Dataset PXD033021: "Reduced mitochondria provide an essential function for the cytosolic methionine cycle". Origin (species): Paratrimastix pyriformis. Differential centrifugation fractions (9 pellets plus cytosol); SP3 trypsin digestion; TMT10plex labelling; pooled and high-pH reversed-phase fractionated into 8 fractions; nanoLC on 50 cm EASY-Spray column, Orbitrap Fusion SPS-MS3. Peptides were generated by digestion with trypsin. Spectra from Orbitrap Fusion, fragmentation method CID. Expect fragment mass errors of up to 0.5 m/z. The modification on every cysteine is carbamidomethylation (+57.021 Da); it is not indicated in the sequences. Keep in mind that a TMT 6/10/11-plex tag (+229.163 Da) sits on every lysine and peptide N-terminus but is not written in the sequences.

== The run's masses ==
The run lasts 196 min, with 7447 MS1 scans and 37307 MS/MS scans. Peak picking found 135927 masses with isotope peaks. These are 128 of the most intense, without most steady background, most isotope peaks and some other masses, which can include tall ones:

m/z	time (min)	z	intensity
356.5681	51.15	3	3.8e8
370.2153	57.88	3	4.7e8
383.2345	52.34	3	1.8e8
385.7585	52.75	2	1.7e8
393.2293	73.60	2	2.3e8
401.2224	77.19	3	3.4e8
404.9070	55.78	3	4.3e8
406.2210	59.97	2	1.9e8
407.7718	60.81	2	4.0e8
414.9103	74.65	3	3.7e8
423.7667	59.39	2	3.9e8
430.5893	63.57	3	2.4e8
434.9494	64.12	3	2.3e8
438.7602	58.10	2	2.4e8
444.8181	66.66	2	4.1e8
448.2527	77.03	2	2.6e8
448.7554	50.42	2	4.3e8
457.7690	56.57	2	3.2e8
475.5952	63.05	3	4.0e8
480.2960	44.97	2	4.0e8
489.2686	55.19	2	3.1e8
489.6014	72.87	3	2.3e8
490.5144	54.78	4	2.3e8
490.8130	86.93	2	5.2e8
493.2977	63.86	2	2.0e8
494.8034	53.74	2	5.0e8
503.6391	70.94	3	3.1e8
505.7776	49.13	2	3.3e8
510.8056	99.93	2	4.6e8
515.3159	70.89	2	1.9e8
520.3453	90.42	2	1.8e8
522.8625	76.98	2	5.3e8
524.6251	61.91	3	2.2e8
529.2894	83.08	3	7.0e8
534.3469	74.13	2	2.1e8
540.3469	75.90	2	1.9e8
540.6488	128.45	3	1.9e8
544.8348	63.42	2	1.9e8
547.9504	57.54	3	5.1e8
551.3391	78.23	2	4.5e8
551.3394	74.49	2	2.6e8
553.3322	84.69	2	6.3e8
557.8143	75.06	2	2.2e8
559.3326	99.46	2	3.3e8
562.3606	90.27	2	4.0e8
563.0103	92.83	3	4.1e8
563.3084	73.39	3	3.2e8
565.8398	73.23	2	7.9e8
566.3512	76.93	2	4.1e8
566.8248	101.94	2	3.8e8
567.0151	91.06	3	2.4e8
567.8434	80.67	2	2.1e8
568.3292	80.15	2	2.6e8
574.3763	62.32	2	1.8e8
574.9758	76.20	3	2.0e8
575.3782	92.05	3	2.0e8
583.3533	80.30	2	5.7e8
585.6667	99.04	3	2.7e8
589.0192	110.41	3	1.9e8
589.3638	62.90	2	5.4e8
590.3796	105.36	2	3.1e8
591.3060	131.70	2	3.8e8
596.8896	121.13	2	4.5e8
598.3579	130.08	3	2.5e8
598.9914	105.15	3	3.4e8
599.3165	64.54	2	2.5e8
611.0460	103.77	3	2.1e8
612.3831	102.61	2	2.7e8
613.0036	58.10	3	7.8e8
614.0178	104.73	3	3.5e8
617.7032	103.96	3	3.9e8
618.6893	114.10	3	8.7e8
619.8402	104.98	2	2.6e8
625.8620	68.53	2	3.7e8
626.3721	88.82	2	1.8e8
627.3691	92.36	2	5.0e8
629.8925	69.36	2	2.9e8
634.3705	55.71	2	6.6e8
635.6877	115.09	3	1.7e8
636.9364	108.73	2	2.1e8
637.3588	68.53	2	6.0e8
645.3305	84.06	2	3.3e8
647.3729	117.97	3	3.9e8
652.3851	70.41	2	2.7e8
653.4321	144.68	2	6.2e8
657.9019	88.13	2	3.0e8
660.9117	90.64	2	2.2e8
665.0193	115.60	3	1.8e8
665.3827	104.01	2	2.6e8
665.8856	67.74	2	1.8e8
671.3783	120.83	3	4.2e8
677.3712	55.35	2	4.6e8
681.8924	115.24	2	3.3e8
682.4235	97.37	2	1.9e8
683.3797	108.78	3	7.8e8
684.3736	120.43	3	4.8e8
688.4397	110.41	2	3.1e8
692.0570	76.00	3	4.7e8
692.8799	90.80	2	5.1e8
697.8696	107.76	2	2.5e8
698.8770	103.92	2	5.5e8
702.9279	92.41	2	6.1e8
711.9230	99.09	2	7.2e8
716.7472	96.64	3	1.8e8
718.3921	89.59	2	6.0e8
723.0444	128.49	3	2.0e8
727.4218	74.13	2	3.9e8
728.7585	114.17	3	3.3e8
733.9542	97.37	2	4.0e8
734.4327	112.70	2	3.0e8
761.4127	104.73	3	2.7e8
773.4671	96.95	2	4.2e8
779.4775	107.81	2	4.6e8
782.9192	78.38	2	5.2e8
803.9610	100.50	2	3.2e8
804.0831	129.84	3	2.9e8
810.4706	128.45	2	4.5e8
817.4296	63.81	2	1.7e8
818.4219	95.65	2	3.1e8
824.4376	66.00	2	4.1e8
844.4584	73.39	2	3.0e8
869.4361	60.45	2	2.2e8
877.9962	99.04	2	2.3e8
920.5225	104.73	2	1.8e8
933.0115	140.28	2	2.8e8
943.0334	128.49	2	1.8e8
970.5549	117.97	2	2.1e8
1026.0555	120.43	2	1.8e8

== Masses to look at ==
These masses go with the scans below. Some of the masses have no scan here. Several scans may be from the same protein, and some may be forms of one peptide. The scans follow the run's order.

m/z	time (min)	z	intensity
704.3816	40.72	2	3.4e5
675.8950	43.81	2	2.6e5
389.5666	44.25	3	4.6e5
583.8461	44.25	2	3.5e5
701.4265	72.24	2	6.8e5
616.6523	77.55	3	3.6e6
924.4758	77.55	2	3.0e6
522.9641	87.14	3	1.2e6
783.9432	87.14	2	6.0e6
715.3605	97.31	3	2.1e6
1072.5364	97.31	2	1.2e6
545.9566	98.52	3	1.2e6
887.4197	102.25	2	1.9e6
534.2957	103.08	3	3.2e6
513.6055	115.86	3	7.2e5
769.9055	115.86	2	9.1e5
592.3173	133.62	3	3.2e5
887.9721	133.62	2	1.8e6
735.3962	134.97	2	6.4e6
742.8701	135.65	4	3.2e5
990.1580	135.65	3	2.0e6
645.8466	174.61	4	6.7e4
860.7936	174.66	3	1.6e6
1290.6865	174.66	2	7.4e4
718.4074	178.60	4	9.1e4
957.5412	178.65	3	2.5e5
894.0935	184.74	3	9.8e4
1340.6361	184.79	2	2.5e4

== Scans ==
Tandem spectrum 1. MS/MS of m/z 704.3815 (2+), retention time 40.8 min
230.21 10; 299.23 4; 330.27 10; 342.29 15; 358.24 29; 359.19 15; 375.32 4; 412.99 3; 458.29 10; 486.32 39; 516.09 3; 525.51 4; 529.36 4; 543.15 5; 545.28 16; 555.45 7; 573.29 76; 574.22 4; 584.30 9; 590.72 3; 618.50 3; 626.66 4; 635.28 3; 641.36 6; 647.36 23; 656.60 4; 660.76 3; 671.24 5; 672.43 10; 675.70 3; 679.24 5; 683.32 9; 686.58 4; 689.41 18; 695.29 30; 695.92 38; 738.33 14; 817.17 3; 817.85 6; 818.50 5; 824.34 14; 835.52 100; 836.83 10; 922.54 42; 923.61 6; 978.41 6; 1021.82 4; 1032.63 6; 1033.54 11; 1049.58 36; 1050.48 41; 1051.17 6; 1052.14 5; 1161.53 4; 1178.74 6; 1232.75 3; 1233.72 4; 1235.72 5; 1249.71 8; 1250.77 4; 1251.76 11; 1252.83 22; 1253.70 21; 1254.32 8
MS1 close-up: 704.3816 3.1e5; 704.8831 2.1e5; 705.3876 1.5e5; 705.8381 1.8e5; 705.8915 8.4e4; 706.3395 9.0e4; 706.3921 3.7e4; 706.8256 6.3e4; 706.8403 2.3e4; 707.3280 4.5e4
Peak assignments: a1 = 330.27; b1 = 358.24; y3 = 359.19; a2 = 458.29; b2 = 486.32; a3 = 545.28; b3-H2O = 555.45; b3 = 573.29; b3 isotope = 574.22; y6 = 584.30; y7 = 641.36; precursor-H2O^2+ = 695.29; y8 = 738.33; y9-NH3 = 818.50; b6 = 824.34; y9 = 835.52; y10 = 922.54; y10 isotope = 923.61; b8 = 978.41; y11-NH3 = 1033.54; b9 = 1049.58; y11 = 1050.48; b11 = 1233.72
Peptide call: QQSPPGPGAPSR
Est. probability: 99%
Protein: Eukaryotic translation initiation factor 4G (PAPYR_1561, A0ABQ8URW8)

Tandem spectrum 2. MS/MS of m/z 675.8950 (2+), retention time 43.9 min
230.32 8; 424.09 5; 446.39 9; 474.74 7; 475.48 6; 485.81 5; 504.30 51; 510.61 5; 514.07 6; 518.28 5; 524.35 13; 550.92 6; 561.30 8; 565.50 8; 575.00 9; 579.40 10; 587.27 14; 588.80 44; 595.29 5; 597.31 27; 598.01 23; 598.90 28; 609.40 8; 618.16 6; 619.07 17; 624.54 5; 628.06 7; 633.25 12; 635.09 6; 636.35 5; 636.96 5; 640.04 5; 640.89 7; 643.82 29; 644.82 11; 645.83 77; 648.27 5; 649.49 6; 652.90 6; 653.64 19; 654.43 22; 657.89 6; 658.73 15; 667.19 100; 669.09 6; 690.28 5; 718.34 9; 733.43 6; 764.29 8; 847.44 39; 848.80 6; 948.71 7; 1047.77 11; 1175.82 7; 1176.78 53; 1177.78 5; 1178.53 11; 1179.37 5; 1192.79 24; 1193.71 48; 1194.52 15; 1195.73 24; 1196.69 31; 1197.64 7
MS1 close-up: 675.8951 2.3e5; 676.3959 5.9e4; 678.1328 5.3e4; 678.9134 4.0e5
Peak assignments: y4 = 504.30; b5^2+ = 524.35; b1 = 587.27; b6^2+ = 588.80; y5 = 633.25; precursor-H2O^2+ = 667.19; b2 = 718.34; y6 = 764.29; b3 = 847.44; b4 = 948.71; b5 = 1047.77; b6 = 1176.78; b6 isotope = 1177.78
Peptide call: KMETVER
Est. probability: 75%
Protein: Uncharacterized protein (PAPYR_8233, A0ABQ8UEF8), if the peptide is right

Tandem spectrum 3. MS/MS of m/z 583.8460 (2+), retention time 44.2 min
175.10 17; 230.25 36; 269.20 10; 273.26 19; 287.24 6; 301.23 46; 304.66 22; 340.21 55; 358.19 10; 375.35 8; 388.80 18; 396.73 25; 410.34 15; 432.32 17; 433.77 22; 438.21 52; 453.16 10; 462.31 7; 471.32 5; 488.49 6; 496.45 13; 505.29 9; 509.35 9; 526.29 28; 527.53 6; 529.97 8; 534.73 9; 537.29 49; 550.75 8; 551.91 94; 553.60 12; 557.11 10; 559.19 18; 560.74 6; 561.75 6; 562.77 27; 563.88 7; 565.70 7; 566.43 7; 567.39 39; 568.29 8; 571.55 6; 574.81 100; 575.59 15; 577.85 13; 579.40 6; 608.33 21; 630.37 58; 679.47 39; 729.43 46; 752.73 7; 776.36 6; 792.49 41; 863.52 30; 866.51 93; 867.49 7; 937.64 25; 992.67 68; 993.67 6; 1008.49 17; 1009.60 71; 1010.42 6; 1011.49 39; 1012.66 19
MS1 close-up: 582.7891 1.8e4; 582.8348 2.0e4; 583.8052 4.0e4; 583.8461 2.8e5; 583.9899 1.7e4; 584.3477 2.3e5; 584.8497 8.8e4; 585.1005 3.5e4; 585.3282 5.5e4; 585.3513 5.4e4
Peak assignments: y1 = 175.10; a1 = 273.26; y2-NH3 = 287.24; b1 = 301.23; b4^2+ = 304.66; b5^2+ = 340.21; y3-NH3 = 358.19; y3 = 375.35; b6^2+ = 396.73; a2 = 410.34; b7^2+ = 432.32; y8^2+ = 433.77; b2 = 438.21; y4-NH3 = 471.32; a3 = 509.35; b3 = 537.29; y5 = 559.19; precursor-H2O^2+ = 574.81; b4 = 608.33; y6 = 630.37; b5 = 679.47; y7 = 729.43; b6 = 792.49; b7 = 863.52; y8 = 866.51; y8 isotope = 867.49; b8 = 992.67; b8 isotope = 993.67
Peptide call: AHVAALAER
Est. probability: 99%
Protein: Uncharacterized protein (PAPYR_3701, A0ABQ8USG5)

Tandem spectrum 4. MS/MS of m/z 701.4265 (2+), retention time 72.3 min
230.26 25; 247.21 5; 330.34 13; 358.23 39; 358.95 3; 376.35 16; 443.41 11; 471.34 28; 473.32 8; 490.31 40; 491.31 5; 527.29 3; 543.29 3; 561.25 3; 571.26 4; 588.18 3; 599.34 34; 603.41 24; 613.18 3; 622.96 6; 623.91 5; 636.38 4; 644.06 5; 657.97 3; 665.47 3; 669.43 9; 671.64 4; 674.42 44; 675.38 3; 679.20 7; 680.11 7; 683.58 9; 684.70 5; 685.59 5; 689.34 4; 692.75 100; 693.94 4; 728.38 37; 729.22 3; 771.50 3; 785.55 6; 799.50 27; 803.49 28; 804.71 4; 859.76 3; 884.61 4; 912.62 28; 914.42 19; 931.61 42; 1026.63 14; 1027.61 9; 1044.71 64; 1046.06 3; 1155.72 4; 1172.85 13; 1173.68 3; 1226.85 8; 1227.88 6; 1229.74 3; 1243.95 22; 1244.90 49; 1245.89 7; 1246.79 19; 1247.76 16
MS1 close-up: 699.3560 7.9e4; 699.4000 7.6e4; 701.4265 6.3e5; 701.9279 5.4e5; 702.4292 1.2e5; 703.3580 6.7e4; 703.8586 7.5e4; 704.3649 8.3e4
Peak assignments: a1 = 330.34; b1 = 358.23; y1 = 376.35; a2 = 443.41; b2 = 471.34; y2-NH3 = 473.32; y2 = 490.31; y2 isotope = 491.31; b3 = 599.34; y3 = 603.41; y4 = 674.42; y4 isotope = 675.38; precursor-H2O^2+ = 692.75; b4 = 728.38; b4 isotope = 729.22; a5 = 771.50; y5-H2O = 785.55; b5 = 799.50; y5 = 803.49; a6 = 884.61; b6 = 912.62; y6 = 931.61; b7 = 1026.63; y7 = 1044.71
Peptide call: QIQEAINK
Est. probability: 99%
Protein: Uncharacterized protein (PAPYR_3701, A0ABQ8USG5)

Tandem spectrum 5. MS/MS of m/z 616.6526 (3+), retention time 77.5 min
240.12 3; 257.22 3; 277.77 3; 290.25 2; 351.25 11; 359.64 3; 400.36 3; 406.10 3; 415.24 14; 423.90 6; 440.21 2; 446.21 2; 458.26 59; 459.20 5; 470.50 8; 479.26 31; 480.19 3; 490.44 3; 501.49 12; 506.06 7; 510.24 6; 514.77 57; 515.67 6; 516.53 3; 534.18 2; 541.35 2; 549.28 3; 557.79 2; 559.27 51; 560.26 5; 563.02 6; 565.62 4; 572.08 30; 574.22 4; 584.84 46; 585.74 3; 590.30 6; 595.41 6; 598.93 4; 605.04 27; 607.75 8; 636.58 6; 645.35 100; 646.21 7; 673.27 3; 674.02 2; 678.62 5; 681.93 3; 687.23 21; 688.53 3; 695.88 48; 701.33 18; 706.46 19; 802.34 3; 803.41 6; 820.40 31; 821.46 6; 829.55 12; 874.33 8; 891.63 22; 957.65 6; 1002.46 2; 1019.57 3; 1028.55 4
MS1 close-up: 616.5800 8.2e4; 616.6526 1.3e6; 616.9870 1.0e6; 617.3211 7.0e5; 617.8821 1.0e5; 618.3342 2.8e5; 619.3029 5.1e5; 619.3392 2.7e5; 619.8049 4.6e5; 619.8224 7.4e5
Peak assignments: y2 = 290.25; b5^2+ = 351.25; b2 = 400.36; b6^2+ = 415.24; y4 = 458.26; y4 isotope = 459.20; b7-H2O^2+ = 470.50; b7^2+ = 479.26; b3 or y9-H2O^2+ = 501.49; b8^2+ = 514.77; y5 = 559.27; y5 isotope = 560.26; b9^2+ = 572.08; b10^2+ = 645.35; b11-H2O^2+ = 687.23; b11^2+ = 695.88; b5 = 701.33; y6 = 706.46; y7 = 820.40; y7 isotope = 821.46; b6 = 829.55; y8 = 891.63; b7 = 957.65; y9 = 1019.57; b8 = 1028.55
Peptide call: GLTAEQQANFTPADR
Est. probability: 99%
Protein: Eukaryotic translation initiation factor 4G (PAPYR_1561, A0ABQ8URW8)

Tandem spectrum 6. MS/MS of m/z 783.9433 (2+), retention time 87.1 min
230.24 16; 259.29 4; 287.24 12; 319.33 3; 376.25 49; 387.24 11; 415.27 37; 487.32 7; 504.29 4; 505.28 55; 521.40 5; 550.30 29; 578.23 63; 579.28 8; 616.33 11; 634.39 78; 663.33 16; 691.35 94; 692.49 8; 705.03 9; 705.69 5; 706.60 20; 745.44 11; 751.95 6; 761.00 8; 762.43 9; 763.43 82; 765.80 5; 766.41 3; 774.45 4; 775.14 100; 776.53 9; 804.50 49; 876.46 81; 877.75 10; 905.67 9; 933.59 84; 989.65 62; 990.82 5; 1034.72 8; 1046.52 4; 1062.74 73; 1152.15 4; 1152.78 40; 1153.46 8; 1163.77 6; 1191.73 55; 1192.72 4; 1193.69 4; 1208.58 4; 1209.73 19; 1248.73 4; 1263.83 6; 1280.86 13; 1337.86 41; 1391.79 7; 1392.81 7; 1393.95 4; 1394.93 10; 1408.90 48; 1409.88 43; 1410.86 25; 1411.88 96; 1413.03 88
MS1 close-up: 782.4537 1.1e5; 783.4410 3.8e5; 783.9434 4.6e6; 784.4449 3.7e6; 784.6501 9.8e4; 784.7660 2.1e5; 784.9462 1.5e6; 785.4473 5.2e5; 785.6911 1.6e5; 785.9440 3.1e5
Peak assignments: a1 = 259.29; b1 = 287.24; y1 = 376.25; a2 = 387.24; b2 = 415.27; y2-H2O = 487.32; y2 = 505.28; a3 = 550.30; b3 = 578.23; b3 isotope = 579.28; y3-H2O = 616.33; y3 = 634.39; a4 = 663.33; b4 = 691.35; b4 isotope = 692.49; y4-H2O = 745.44; y4 = 763.43; precursor-H2O^2+ = 775.14; a5 = 776.53; b5 = 804.50; y5 = 876.46; b6 = 933.59; y6 = 989.65; y6 isotope = 990.82; a7 = 1034.72; b7 = 1062.74; y7 = 1152.78; a8 = 1163.77; b8 = 1191.73; b8 isotope = 1192.72; y8-NH3 = 1263.83; y8 = 1280.86
Peptide call: GQYLLEEEK
Est. probability: 99%
Protein: Signal recognition particle subunit SRP68 (PAPYR_11330, A0ABQ8U6U6)

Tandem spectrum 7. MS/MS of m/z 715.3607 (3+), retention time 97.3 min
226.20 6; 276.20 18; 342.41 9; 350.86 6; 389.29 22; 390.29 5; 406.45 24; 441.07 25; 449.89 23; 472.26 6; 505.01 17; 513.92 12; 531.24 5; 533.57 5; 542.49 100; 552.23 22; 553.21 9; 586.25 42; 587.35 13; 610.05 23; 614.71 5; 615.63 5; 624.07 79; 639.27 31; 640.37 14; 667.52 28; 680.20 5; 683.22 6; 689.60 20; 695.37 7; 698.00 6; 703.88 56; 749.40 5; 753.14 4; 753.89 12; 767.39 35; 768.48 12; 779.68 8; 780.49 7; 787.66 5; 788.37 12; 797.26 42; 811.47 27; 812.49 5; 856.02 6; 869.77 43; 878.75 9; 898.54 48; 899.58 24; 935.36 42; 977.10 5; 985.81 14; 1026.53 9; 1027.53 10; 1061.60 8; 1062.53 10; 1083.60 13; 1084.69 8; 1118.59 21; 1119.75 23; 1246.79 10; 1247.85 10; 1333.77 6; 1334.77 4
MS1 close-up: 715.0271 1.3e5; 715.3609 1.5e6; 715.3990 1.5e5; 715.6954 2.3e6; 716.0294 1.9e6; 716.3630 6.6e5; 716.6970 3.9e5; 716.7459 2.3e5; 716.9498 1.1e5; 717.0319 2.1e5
Peak assignments: y2 = 276.20; b4^2+ = 342.41; y3 = 389.29; y3 isotope = 390.29; b5^2+ = 406.45; y7^2+ or b6^2+ = 449.89; b2 = 472.26; b7^2+ = 513.92; y8^2+ = 531.24; b8^2+ = 542.49; y4 = 552.23; y4 isotope = 553.21; b3 = 586.25; b3 isotope = 587.35; y10^2+ or b9^2+ = 624.07; y5 = 639.27; y5 isotope = 640.37; y11^2+ = 667.52; b10^2+ = 689.60; y6-H2O = 749.40; y6 = 767.39; y6 isotope = 768.48; b12-H2O^2+ or b12-NH3^2+ = 788.37; b12^2+ = 797.26; b5 = 811.47; b5 isotope = 812.49; b13-H2O^2+ = 869.77; b13^2+ = 878.75; b6 or y7 = 898.54; b14^2+ = 935.36; b15^2+ = 985.81; b7 = 1026.53; y8 = 1061.60; b8 = 1083.60; b8 isotope = 1084.69; y9 = 1118.59; b9 or y10 = 1246.79; y11 = 1333.77; y11 isotope = 1334.77
Peptide call: LENPQSQGYMQSYITR
Est. probability: 99%
Protein: Eukaryotic translation initiation factor 4G (PAPYR_1561, A0ABQ8URW8)

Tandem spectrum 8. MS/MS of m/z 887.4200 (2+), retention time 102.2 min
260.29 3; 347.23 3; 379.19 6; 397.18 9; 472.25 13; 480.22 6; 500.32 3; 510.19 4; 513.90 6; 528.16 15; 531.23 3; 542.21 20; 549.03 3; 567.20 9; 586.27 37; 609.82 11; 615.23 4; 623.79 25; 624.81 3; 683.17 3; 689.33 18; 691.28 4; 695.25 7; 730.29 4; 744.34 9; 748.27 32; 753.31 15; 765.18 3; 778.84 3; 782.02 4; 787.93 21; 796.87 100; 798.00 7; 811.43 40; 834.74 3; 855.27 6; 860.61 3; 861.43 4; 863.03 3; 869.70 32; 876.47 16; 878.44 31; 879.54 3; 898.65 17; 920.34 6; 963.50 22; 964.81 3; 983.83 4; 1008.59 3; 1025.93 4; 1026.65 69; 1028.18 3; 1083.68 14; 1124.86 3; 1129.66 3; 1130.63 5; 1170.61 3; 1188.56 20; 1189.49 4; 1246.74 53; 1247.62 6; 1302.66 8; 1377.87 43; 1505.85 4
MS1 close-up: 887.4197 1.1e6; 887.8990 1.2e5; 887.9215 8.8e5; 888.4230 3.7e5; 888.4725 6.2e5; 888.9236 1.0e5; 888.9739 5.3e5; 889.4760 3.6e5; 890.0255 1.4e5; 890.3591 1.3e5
Against scan 7, the neutral mass is about 370.23 Da lighter. Recurring here: scan 7's b2, b3, b5, b7 and b8. Shifted by that mass: that scan's y6 to 397.18 (y3 here), y8 to 691.28 (y5 here), y9 to 748.27 (y6 here), y11 to 963.50 (y8 here).
Peak assignments: y3-H2O = 379.19; y3 = 397.18; b2 = 472.25; y4-H2O = 510.19; y4 = 528.16; b3 = 586.27; y5 = 691.28; y6-H2O = 730.29; y6 = 748.27; b5 = 811.43; y7 = 876.47; precursor-H2O^2+ = 878.44; b6 = 898.65; y8 = 963.50; b7-H2O = 1008.59; b7 = 1026.65; b8 = 1083.68; y10-H2O = 1170.61; y10 = 1188.56; y10 isotope = 1189.49; b9 = 1246.74; b9 isotope = 1247.62; y11 = 1302.66; b10 = 1377.87; b11 = 1505.85
Peptide call: LENPQSQGYMQSY
Est. probability: 99%
Protein: Eukaryotic translation initiation factor 4G (PAPYR_1561, A0ABQ8URW8)

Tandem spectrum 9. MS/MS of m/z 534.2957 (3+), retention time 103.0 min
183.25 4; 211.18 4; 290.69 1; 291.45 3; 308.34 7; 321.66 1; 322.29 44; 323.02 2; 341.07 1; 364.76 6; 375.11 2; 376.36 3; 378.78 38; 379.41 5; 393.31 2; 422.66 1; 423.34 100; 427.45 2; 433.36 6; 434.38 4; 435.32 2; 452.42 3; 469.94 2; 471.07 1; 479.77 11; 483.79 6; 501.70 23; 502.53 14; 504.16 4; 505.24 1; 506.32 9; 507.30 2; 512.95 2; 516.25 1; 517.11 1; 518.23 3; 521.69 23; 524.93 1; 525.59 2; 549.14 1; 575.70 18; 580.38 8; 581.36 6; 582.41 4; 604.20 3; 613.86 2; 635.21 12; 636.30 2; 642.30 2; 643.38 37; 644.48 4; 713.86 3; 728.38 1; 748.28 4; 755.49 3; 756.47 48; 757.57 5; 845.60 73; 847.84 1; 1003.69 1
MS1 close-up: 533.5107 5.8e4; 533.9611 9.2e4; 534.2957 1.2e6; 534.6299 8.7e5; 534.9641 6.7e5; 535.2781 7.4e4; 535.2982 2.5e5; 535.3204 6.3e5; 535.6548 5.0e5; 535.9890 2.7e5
Peak assignments: b3^2+ = 322.29; b4^2+ = 378.78; y7^2+ = 423.34; y8^2+ = 479.77; b6^2+ = 483.79; y4 = 504.16; y4 isotope = 505.24; b2 = 506.32; b2 isotope = 507.30; b8^2+ = 613.86; y5 = 635.21; y5 isotope = 636.30; b3 = 643.38; b3 isotope = 644.48; b10^2+ = 713.86; y6 = 748.28; b4 = 756.47; b4 isotope = 757.57; y7 = 845.60
Peptide call: YLHIPLMEAER
Est. probability: 99%
Protein: Signal recognition particle subunit SRP68 (PAPYR_11330, A0ABQ8U6U6)

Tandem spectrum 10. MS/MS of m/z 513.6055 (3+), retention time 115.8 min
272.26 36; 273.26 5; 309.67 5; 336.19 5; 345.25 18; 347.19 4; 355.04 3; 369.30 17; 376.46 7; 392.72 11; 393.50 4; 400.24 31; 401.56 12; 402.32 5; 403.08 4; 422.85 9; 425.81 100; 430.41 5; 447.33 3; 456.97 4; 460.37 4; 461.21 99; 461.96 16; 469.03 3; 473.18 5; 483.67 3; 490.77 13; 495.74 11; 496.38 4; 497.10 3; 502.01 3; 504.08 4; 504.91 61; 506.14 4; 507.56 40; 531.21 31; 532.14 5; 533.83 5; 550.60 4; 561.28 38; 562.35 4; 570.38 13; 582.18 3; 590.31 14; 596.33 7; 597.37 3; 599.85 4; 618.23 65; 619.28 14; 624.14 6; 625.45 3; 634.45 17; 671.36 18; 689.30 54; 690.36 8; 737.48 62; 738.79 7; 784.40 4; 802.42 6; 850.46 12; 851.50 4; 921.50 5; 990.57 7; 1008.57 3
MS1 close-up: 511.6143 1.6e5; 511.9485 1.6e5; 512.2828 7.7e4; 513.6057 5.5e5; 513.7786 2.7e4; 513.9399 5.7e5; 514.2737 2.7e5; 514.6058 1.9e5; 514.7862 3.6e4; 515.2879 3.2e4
Peak assignments: y2 = 272.26; y5^2+ = 309.67; y6^2+ = 345.25; b5^2+ = 369.30; y7-H2O^2+ = 392.72; y3 = 400.24; y7^2+ = 401.56; b6^2+ = 425.81; b7^2+ = 461.21; b8^2+ = 504.91; precursor-H2O^3+ = 507.56; y4 = 531.21; y4 isotope = 532.14; b9-H2O^2+ = 561.28; b9^2+ = 570.38; b4 = 590.31; y5 = 618.23; y5 isotope = 619.28; b10^2+ = 634.45; y6-H2O = 671.36; y6 = 689.30; y6 isotope = 690.36; b5 = 737.48; y7-H2O = 784.40; y7 = 802.42; b6 = 850.46; b6 isotope = 851.50; b7 = 921.50; b8-H2O = 990.57; b8 = 1008.57
Peptide call: TAMGFLASMQPR
Est. probability: 99%
Protein: Signal recognition particle subunit SRP68 (PAPYR_11330, A0ABQ8U6U6)

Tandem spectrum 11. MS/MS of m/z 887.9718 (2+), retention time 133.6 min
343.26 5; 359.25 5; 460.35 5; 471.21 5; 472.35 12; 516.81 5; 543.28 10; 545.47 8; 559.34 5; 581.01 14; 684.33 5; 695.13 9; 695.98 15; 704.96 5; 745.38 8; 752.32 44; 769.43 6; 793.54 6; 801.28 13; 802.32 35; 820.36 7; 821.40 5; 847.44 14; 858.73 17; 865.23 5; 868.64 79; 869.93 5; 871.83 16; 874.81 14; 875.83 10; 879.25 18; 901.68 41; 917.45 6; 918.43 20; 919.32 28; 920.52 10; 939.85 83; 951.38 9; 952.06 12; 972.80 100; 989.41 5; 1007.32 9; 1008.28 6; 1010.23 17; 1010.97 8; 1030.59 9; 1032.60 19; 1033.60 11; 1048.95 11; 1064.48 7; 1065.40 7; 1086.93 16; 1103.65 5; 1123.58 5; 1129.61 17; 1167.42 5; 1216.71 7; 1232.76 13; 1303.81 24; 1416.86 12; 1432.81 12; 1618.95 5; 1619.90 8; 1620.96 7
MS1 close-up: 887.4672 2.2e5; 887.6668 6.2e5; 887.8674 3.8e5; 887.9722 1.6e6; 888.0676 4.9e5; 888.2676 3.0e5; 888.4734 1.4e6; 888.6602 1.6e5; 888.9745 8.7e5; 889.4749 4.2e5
Peak assignments: b1 = 343.26; y3 = 359.25; y4 or b2 = 472.35; y5 = 543.28; b3 = 559.34; b4 = 745.38; b5 = 858.73; precursor-H2O^2+ = 879.25; y8 = 917.45; b6 = 972.80; y9 = 1030.59; b7 = 1103.65; y10 = 1216.71; b8 = 1232.76; y11 or b9 = 1303.81; b10 = 1416.86; y12 = 1432.81
Peptide call: LESWINMEALPSR
Est. probability: 99%
Protein: Eukaryotic translation initiation factor 4G (PAPYR_1561, A0ABQ8URW8)

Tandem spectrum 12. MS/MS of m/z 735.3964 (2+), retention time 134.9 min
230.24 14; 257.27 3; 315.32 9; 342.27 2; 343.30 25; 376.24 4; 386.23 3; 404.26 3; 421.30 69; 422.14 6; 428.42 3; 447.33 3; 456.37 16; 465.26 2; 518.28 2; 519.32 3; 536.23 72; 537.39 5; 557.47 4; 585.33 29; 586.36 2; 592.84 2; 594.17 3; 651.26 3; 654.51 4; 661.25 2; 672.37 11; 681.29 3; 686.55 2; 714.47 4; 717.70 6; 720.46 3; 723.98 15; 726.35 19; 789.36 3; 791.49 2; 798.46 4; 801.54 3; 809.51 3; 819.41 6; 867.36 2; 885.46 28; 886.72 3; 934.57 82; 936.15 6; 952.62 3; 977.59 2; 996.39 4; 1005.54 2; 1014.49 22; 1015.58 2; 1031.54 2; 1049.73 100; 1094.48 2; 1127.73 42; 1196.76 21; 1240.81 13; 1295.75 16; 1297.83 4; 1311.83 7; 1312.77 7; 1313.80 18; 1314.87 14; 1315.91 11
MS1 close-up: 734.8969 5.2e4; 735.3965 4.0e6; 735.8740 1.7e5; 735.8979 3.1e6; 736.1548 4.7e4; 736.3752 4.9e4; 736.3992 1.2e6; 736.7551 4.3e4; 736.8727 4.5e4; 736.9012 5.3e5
Peak assignments: y2-NH3 = 257.27; a1 = 315.32; b1 = 343.30; y3-NH3 = 404.26; y3 = 421.30; y3 isotope = 422.14; a2 = 428.42; b2 = 456.37; y4-H2O = 518.28; y4-NH3 = 519.32; y4 = 536.23; y4 isotope = 537.39; a3 = 557.47; b3 = 585.33; b3 isotope = 586.36; y5 = 651.26; b4-H2O = 654.51; b4 = 672.37; precursor-H2O^2+ = 726.35; y6 = 798.46; b5-H2O = 801.54; b5 = 819.41; y7-H2O = 867.36; y7 = 885.46; b6 = 934.57; y8-H2O = 996.39; y8 = 1014.49; y8 isotope = 1015.58; b7-H2O = 1031.54; b7 = 1049.73; y9 = 1127.73; b8 = 1196.76; b9 = 1295.75
Peptide call: LIESFDDFVR
Est. probability: 99%
Protein: Eukaryotic translation initiation factor 4G (PAPYR_1561, A0ABQ8URW8)

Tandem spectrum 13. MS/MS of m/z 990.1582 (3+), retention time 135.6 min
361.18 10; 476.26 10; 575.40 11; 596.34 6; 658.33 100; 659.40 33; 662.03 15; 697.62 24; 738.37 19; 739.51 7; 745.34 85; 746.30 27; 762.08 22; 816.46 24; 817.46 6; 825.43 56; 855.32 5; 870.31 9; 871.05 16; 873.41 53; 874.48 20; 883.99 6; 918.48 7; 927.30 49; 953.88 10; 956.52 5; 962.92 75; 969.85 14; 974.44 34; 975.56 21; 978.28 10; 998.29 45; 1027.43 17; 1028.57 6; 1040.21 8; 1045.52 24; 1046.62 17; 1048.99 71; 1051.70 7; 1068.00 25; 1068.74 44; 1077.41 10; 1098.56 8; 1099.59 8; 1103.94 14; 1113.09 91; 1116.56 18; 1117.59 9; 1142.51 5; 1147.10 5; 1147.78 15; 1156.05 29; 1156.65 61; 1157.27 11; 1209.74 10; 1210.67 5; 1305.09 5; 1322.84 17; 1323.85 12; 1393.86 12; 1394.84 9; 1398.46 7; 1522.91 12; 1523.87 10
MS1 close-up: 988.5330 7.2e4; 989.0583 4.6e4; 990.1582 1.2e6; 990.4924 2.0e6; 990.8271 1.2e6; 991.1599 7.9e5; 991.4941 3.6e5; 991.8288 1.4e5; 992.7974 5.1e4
Peak assignments: y3 = 361.18; b2 = 476.26; b3 = 575.40; y6 = 658.33; y6 isotope = 659.40; b10^2+ = 662.03; b11^2+ = 697.62; b4 = 738.37; b4 isotope = 739.51; y7 = 745.34; y7 isotope = 746.30; b12^2+ = 762.08; y8 = 816.46; y8 isotope = 817.46; b5 = 825.43; y9-H2O = 855.32; b14^2+ = 870.31; y9 = 873.41; y9 isotope = 874.48; b15^2+ = 927.30; y10-H2O = 956.52; b16^2+ = 962.92; y10 = 974.44; y10 isotope = 975.56; b17^2+ = 998.29; y11-H2O = 1027.43; y11 = 1045.52; y11 isotope = 1046.62; b18^2+ = 1048.99; b7 = 1051.70; b19-H2O^2+ = 1068.00; b19^2+ = 1077.41; y12-H2O = 1098.56; y12 = 1116.56; y12 isotope = 1117.59; b21-H2O^2+ = 1147.10; b21^2+ = 1156.05; b9 = 1209.74; b9 isotope = 1210.67; b10 = 1322.84; b10 isotope = 1323.85; b11 = 1393.86; b11 isotope = 1394.84; b12 = 1522.91; b12 isotope = 1523.87
Peptide call: FVVYSPESALAECGLAATGASPAEGER
Est. probability: 99%
Protein: Signal recognition particle subunit SRP68 (PAPYR_11330, A0ABQ8U6U6)

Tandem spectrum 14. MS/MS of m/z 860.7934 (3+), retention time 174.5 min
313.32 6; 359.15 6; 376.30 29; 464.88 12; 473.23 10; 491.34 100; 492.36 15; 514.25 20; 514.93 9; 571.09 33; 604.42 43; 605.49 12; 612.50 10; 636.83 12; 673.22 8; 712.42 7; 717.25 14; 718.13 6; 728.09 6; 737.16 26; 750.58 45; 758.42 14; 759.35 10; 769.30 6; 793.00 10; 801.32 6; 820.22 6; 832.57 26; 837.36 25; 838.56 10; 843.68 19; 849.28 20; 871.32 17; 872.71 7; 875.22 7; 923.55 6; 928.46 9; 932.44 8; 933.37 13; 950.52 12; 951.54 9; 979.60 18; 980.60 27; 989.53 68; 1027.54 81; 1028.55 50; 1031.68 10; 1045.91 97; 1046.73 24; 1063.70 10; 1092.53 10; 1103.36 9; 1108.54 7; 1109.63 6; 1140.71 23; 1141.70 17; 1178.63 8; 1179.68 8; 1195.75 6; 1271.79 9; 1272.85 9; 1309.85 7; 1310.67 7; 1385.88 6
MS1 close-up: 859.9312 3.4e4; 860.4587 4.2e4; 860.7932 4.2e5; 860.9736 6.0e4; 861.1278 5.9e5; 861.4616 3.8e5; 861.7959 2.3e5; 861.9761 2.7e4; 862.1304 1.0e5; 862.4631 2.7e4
Peak assignments: y1 = 376.30; b7^2+ = 464.88; y2-H2O = 473.23; y2 = 491.34; y2 isotope = 492.36; b9^2+ = 571.09; y3 = 604.42; y3 isotope = 605.49; b10^2+ = 636.83; b12-H2O^2+ = 728.09; b12^2+ = 737.16; b5 = 758.42; b13^2+ = 801.32; y5 = 832.57; b14^2+ = 875.22; b15-H2O^2+ = 923.55; b7 = 928.46; b15^2+ = 932.44; y6 = 979.60; b8 = 1027.54; b8 isotope = 1028.55; b17^2+ = 1045.91; b18^2+ = 1103.36; y7 = 1108.54; y7 isotope = 1109.63; b9 = 1140.71; b9 isotope = 1141.70; y8-NH3 = 1178.63; y8-NH3 isotope = 1179.68; y8 = 1195.75; b10 = 1271.79; y9 = 1309.85; b11 = 1385.88
Peptide call: GQEDVLGVLMNSEFDLIDK
Est. probability: 99%
Protein: Eukaryotic translation initiation factor 4G (PAPYR_1561, A0ABQ8URW8)

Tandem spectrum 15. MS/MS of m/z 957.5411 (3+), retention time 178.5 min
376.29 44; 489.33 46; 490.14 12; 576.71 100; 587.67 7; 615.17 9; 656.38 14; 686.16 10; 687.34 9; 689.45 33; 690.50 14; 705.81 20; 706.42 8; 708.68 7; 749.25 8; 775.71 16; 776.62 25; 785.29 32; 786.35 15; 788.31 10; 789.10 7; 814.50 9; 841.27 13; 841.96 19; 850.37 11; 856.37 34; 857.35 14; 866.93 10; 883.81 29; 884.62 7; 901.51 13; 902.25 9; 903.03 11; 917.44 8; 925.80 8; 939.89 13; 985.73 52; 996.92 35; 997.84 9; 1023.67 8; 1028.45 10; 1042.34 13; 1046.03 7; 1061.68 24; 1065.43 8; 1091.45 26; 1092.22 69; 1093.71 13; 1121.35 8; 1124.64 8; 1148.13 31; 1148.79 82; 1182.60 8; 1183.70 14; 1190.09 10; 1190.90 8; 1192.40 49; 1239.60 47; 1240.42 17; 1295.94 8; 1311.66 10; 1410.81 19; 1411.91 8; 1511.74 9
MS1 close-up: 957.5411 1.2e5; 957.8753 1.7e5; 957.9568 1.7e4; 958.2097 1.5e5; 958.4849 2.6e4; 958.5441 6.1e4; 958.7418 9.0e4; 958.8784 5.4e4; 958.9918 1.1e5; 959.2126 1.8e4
Peak assignments: y1 = 376.29; y2 = 489.33; y2 isotope = 490.14; b5 = 615.17; b13^2+ = 656.38; b6 = 686.16; y4 = 689.45; y4 isotope = 690.50; b14^2+ = 705.81; b15^2+ = 749.25; b7 or b16^2+ = 785.29; y5 = 788.31; b8 = 856.37; b8 isotope = 857.35; y6 = 901.51; b19^2+ = 985.73; b20^2+ = 1042.34; y7 = 1061.68; b21^2+ = 1091.45; b22^2+ = 1148.13; b23-H2O^2+ = 1182.60; b13 = 1311.66; b14 = 1410.81; b14 isotope = 1411.91
Peptide call: EGAAGAVAPTDAAVSALQCIVISLK
Est. probability: 99%
Protein: Structural maintenance of chromosomes protein 1 (PAPYR_10538, A0ABQ8U5Q9)

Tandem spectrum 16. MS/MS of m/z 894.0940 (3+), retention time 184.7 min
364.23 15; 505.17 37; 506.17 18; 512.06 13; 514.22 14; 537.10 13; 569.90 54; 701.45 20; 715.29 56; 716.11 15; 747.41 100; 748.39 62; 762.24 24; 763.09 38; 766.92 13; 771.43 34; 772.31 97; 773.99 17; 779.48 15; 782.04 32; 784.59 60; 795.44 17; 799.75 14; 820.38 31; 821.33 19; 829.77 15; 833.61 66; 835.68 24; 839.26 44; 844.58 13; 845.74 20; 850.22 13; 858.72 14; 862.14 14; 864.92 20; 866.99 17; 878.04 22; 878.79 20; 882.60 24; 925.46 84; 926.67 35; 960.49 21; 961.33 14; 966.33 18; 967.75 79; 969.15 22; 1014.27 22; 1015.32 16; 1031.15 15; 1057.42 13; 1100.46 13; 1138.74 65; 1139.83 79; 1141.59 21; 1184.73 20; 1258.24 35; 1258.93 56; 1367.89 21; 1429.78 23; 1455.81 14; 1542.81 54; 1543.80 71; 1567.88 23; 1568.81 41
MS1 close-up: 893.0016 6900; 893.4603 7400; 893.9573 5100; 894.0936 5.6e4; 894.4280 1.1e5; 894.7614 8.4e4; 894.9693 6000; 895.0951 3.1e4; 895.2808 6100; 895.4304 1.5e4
Peak assignments: y4 = 537.10; y9^2+ = 569.90; b10^2+ = 715.29; y6 = 747.41; b5 = 762.24; b11-H2O^2+ = 763.09; b11^2+ = 772.31; b12^2+ = 820.38; y13^2+ = 829.77; y14^2+ = 878.79; b6 = 925.46; b14^2+ = 967.75; y9 = 1138.74; b18^2+ = 1184.73; b19^2+ = 1258.24; b10 = 1429.78; b11 = 1542.81
Peptide call: VSCADYPYEDLPFFPLHSFF
Est. probability: 99%
Protein: Uncharacterized protein (PAPYR_8233, A0ABQ8UEF8)

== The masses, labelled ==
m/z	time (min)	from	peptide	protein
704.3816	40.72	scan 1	QQSPPGPGAPSR	Eukaryotic translation initiation factor 4G (A0ABQ8URW8)
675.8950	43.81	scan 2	KMETVER (uncertain)	Uncharacterized protein (A0ABQ8UEF8), if the peptide is right
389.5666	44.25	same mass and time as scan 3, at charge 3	AHVAALAER	Uncharacterized protein (A0ABQ8USG5)
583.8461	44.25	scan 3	AHVAALAER	Uncharacterized protein (A0ABQ8USG5)
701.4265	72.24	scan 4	QIQEAINK	Uncharacterized protein (A0ABQ8USG5)
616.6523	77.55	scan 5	GLTAEQQANFTPADR	Eukaryotic translation initiation factor 4G (A0ABQ8URW8)
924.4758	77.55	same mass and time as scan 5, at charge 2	GLTAEQQANFTPADR	Eukaryotic translation initiation factor 4G (A0ABQ8URW8)
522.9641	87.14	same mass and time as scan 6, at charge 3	GQYLLEEEK	Signal recognition particle subunit SRP68 (A0ABQ8U6U6)
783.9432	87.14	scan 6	GQYLLEEEK	Signal recognition particle subunit SRP68 (A0ABQ8U6U6)
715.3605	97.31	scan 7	LENPQSQGYMQSYITR	Eukaryotic translation initiation factor 4G (A0ABQ8URW8)
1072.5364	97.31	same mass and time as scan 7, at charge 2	LENPQSQGYMQSYITR	Eukaryotic translation initiation factor 4G (A0ABQ8URW8)
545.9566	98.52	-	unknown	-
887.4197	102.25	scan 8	LENPQSQGYMQSY	Eukaryotic translation initiation factor 4G (A0ABQ8URW8)
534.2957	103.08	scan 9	YLHIPLMEAER	Signal recognition particle subunit SRP68 (A0ABQ8U6U6)
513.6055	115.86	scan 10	TAMGFLASMQPR	Signal recognition particle subunit SRP68 (A0ABQ8U6U6)
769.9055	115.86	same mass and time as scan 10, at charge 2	TAMGFLASMQPR	Signal recognition particle subunit SRP68 (A0ABQ8U6U6)
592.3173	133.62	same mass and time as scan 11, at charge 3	LESWINMEALPSR	Eukaryotic translation initiation factor 4G (A0ABQ8URW8)
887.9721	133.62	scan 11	LESWINMEALPSR	Eukaryotic translation initiation factor 4G (A0ABQ8URW8)
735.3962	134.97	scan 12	LIESFDDFVR	Eukaryotic translation initiation factor 4G (A0ABQ8URW8)
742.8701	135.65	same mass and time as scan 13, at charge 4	FVVYSPESALAECGLAATGASPAEGER	Signal recognition particle subunit SRP68 (A0ABQ8U6U6)
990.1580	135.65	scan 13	FVVYSPESALAECGLAATGASPAEGER	Signal recognition particle subunit SRP68 (A0ABQ8U6U6)
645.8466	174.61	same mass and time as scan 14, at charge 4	GQEDVLGVLMNSEFDLIDK	Eukaryotic translation initiation factor 4G (A0ABQ8URW8)
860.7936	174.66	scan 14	GQEDVLGVLMNSEFDLIDK	Eukaryotic translation initiation factor 4G (A0ABQ8URW8)
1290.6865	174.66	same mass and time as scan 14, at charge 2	GQEDVLGVLMNSEFDLIDK	Eukaryotic translation initiation factor 4G (A0ABQ8URW8)
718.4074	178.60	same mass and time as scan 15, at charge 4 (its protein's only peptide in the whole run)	EGAAGAVAPTDAAVSALQCIVISLK	Structural maintenance of chromosomes protein 1 (A0ABQ8U5Q9) (rests on one peptide)
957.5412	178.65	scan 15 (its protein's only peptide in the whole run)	EGAAGAVAPTDAAVSALQCIVISLK	Structural maintenance of chromosomes protein 1 (A0ABQ8U5Q9) (rests on one peptide)
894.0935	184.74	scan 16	VSCADYPYEDLPFFPLHSFF	Uncharacterized protein (A0ABQ8UEF8)
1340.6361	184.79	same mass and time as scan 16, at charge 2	VSCADYPYEDLPFFPLHSFF	Uncharacterized protein (A0ABQ8UEF8)

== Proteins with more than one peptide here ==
- Scans 1, 5, 7, 8, 11, 12 and 14: 7 peptides of Eukaryotic translation initiation factor 4G (PAPYR_1561, A0ABQ8URW8). These scans cover residues 502-516, 615-643, 937-948, 1068-1077 and 1130-1148 of its 1333 residues.
- Scans 3 and 4: 2 peptides of Uncharacterized protein (PAPYR_3701, A0ABQ8USG5). These scans cover residues 60-67 and 250-258 of its 448 residues.
- Scans 6, 9, 10 and 13: 4 peptides of Signal recognition particle subunit SRP68 (PAPYR_11330, A0ABQ8U6U6). These scans cover residues 77-87, 151-159, 685-696 and 736-762 of its 838 residues.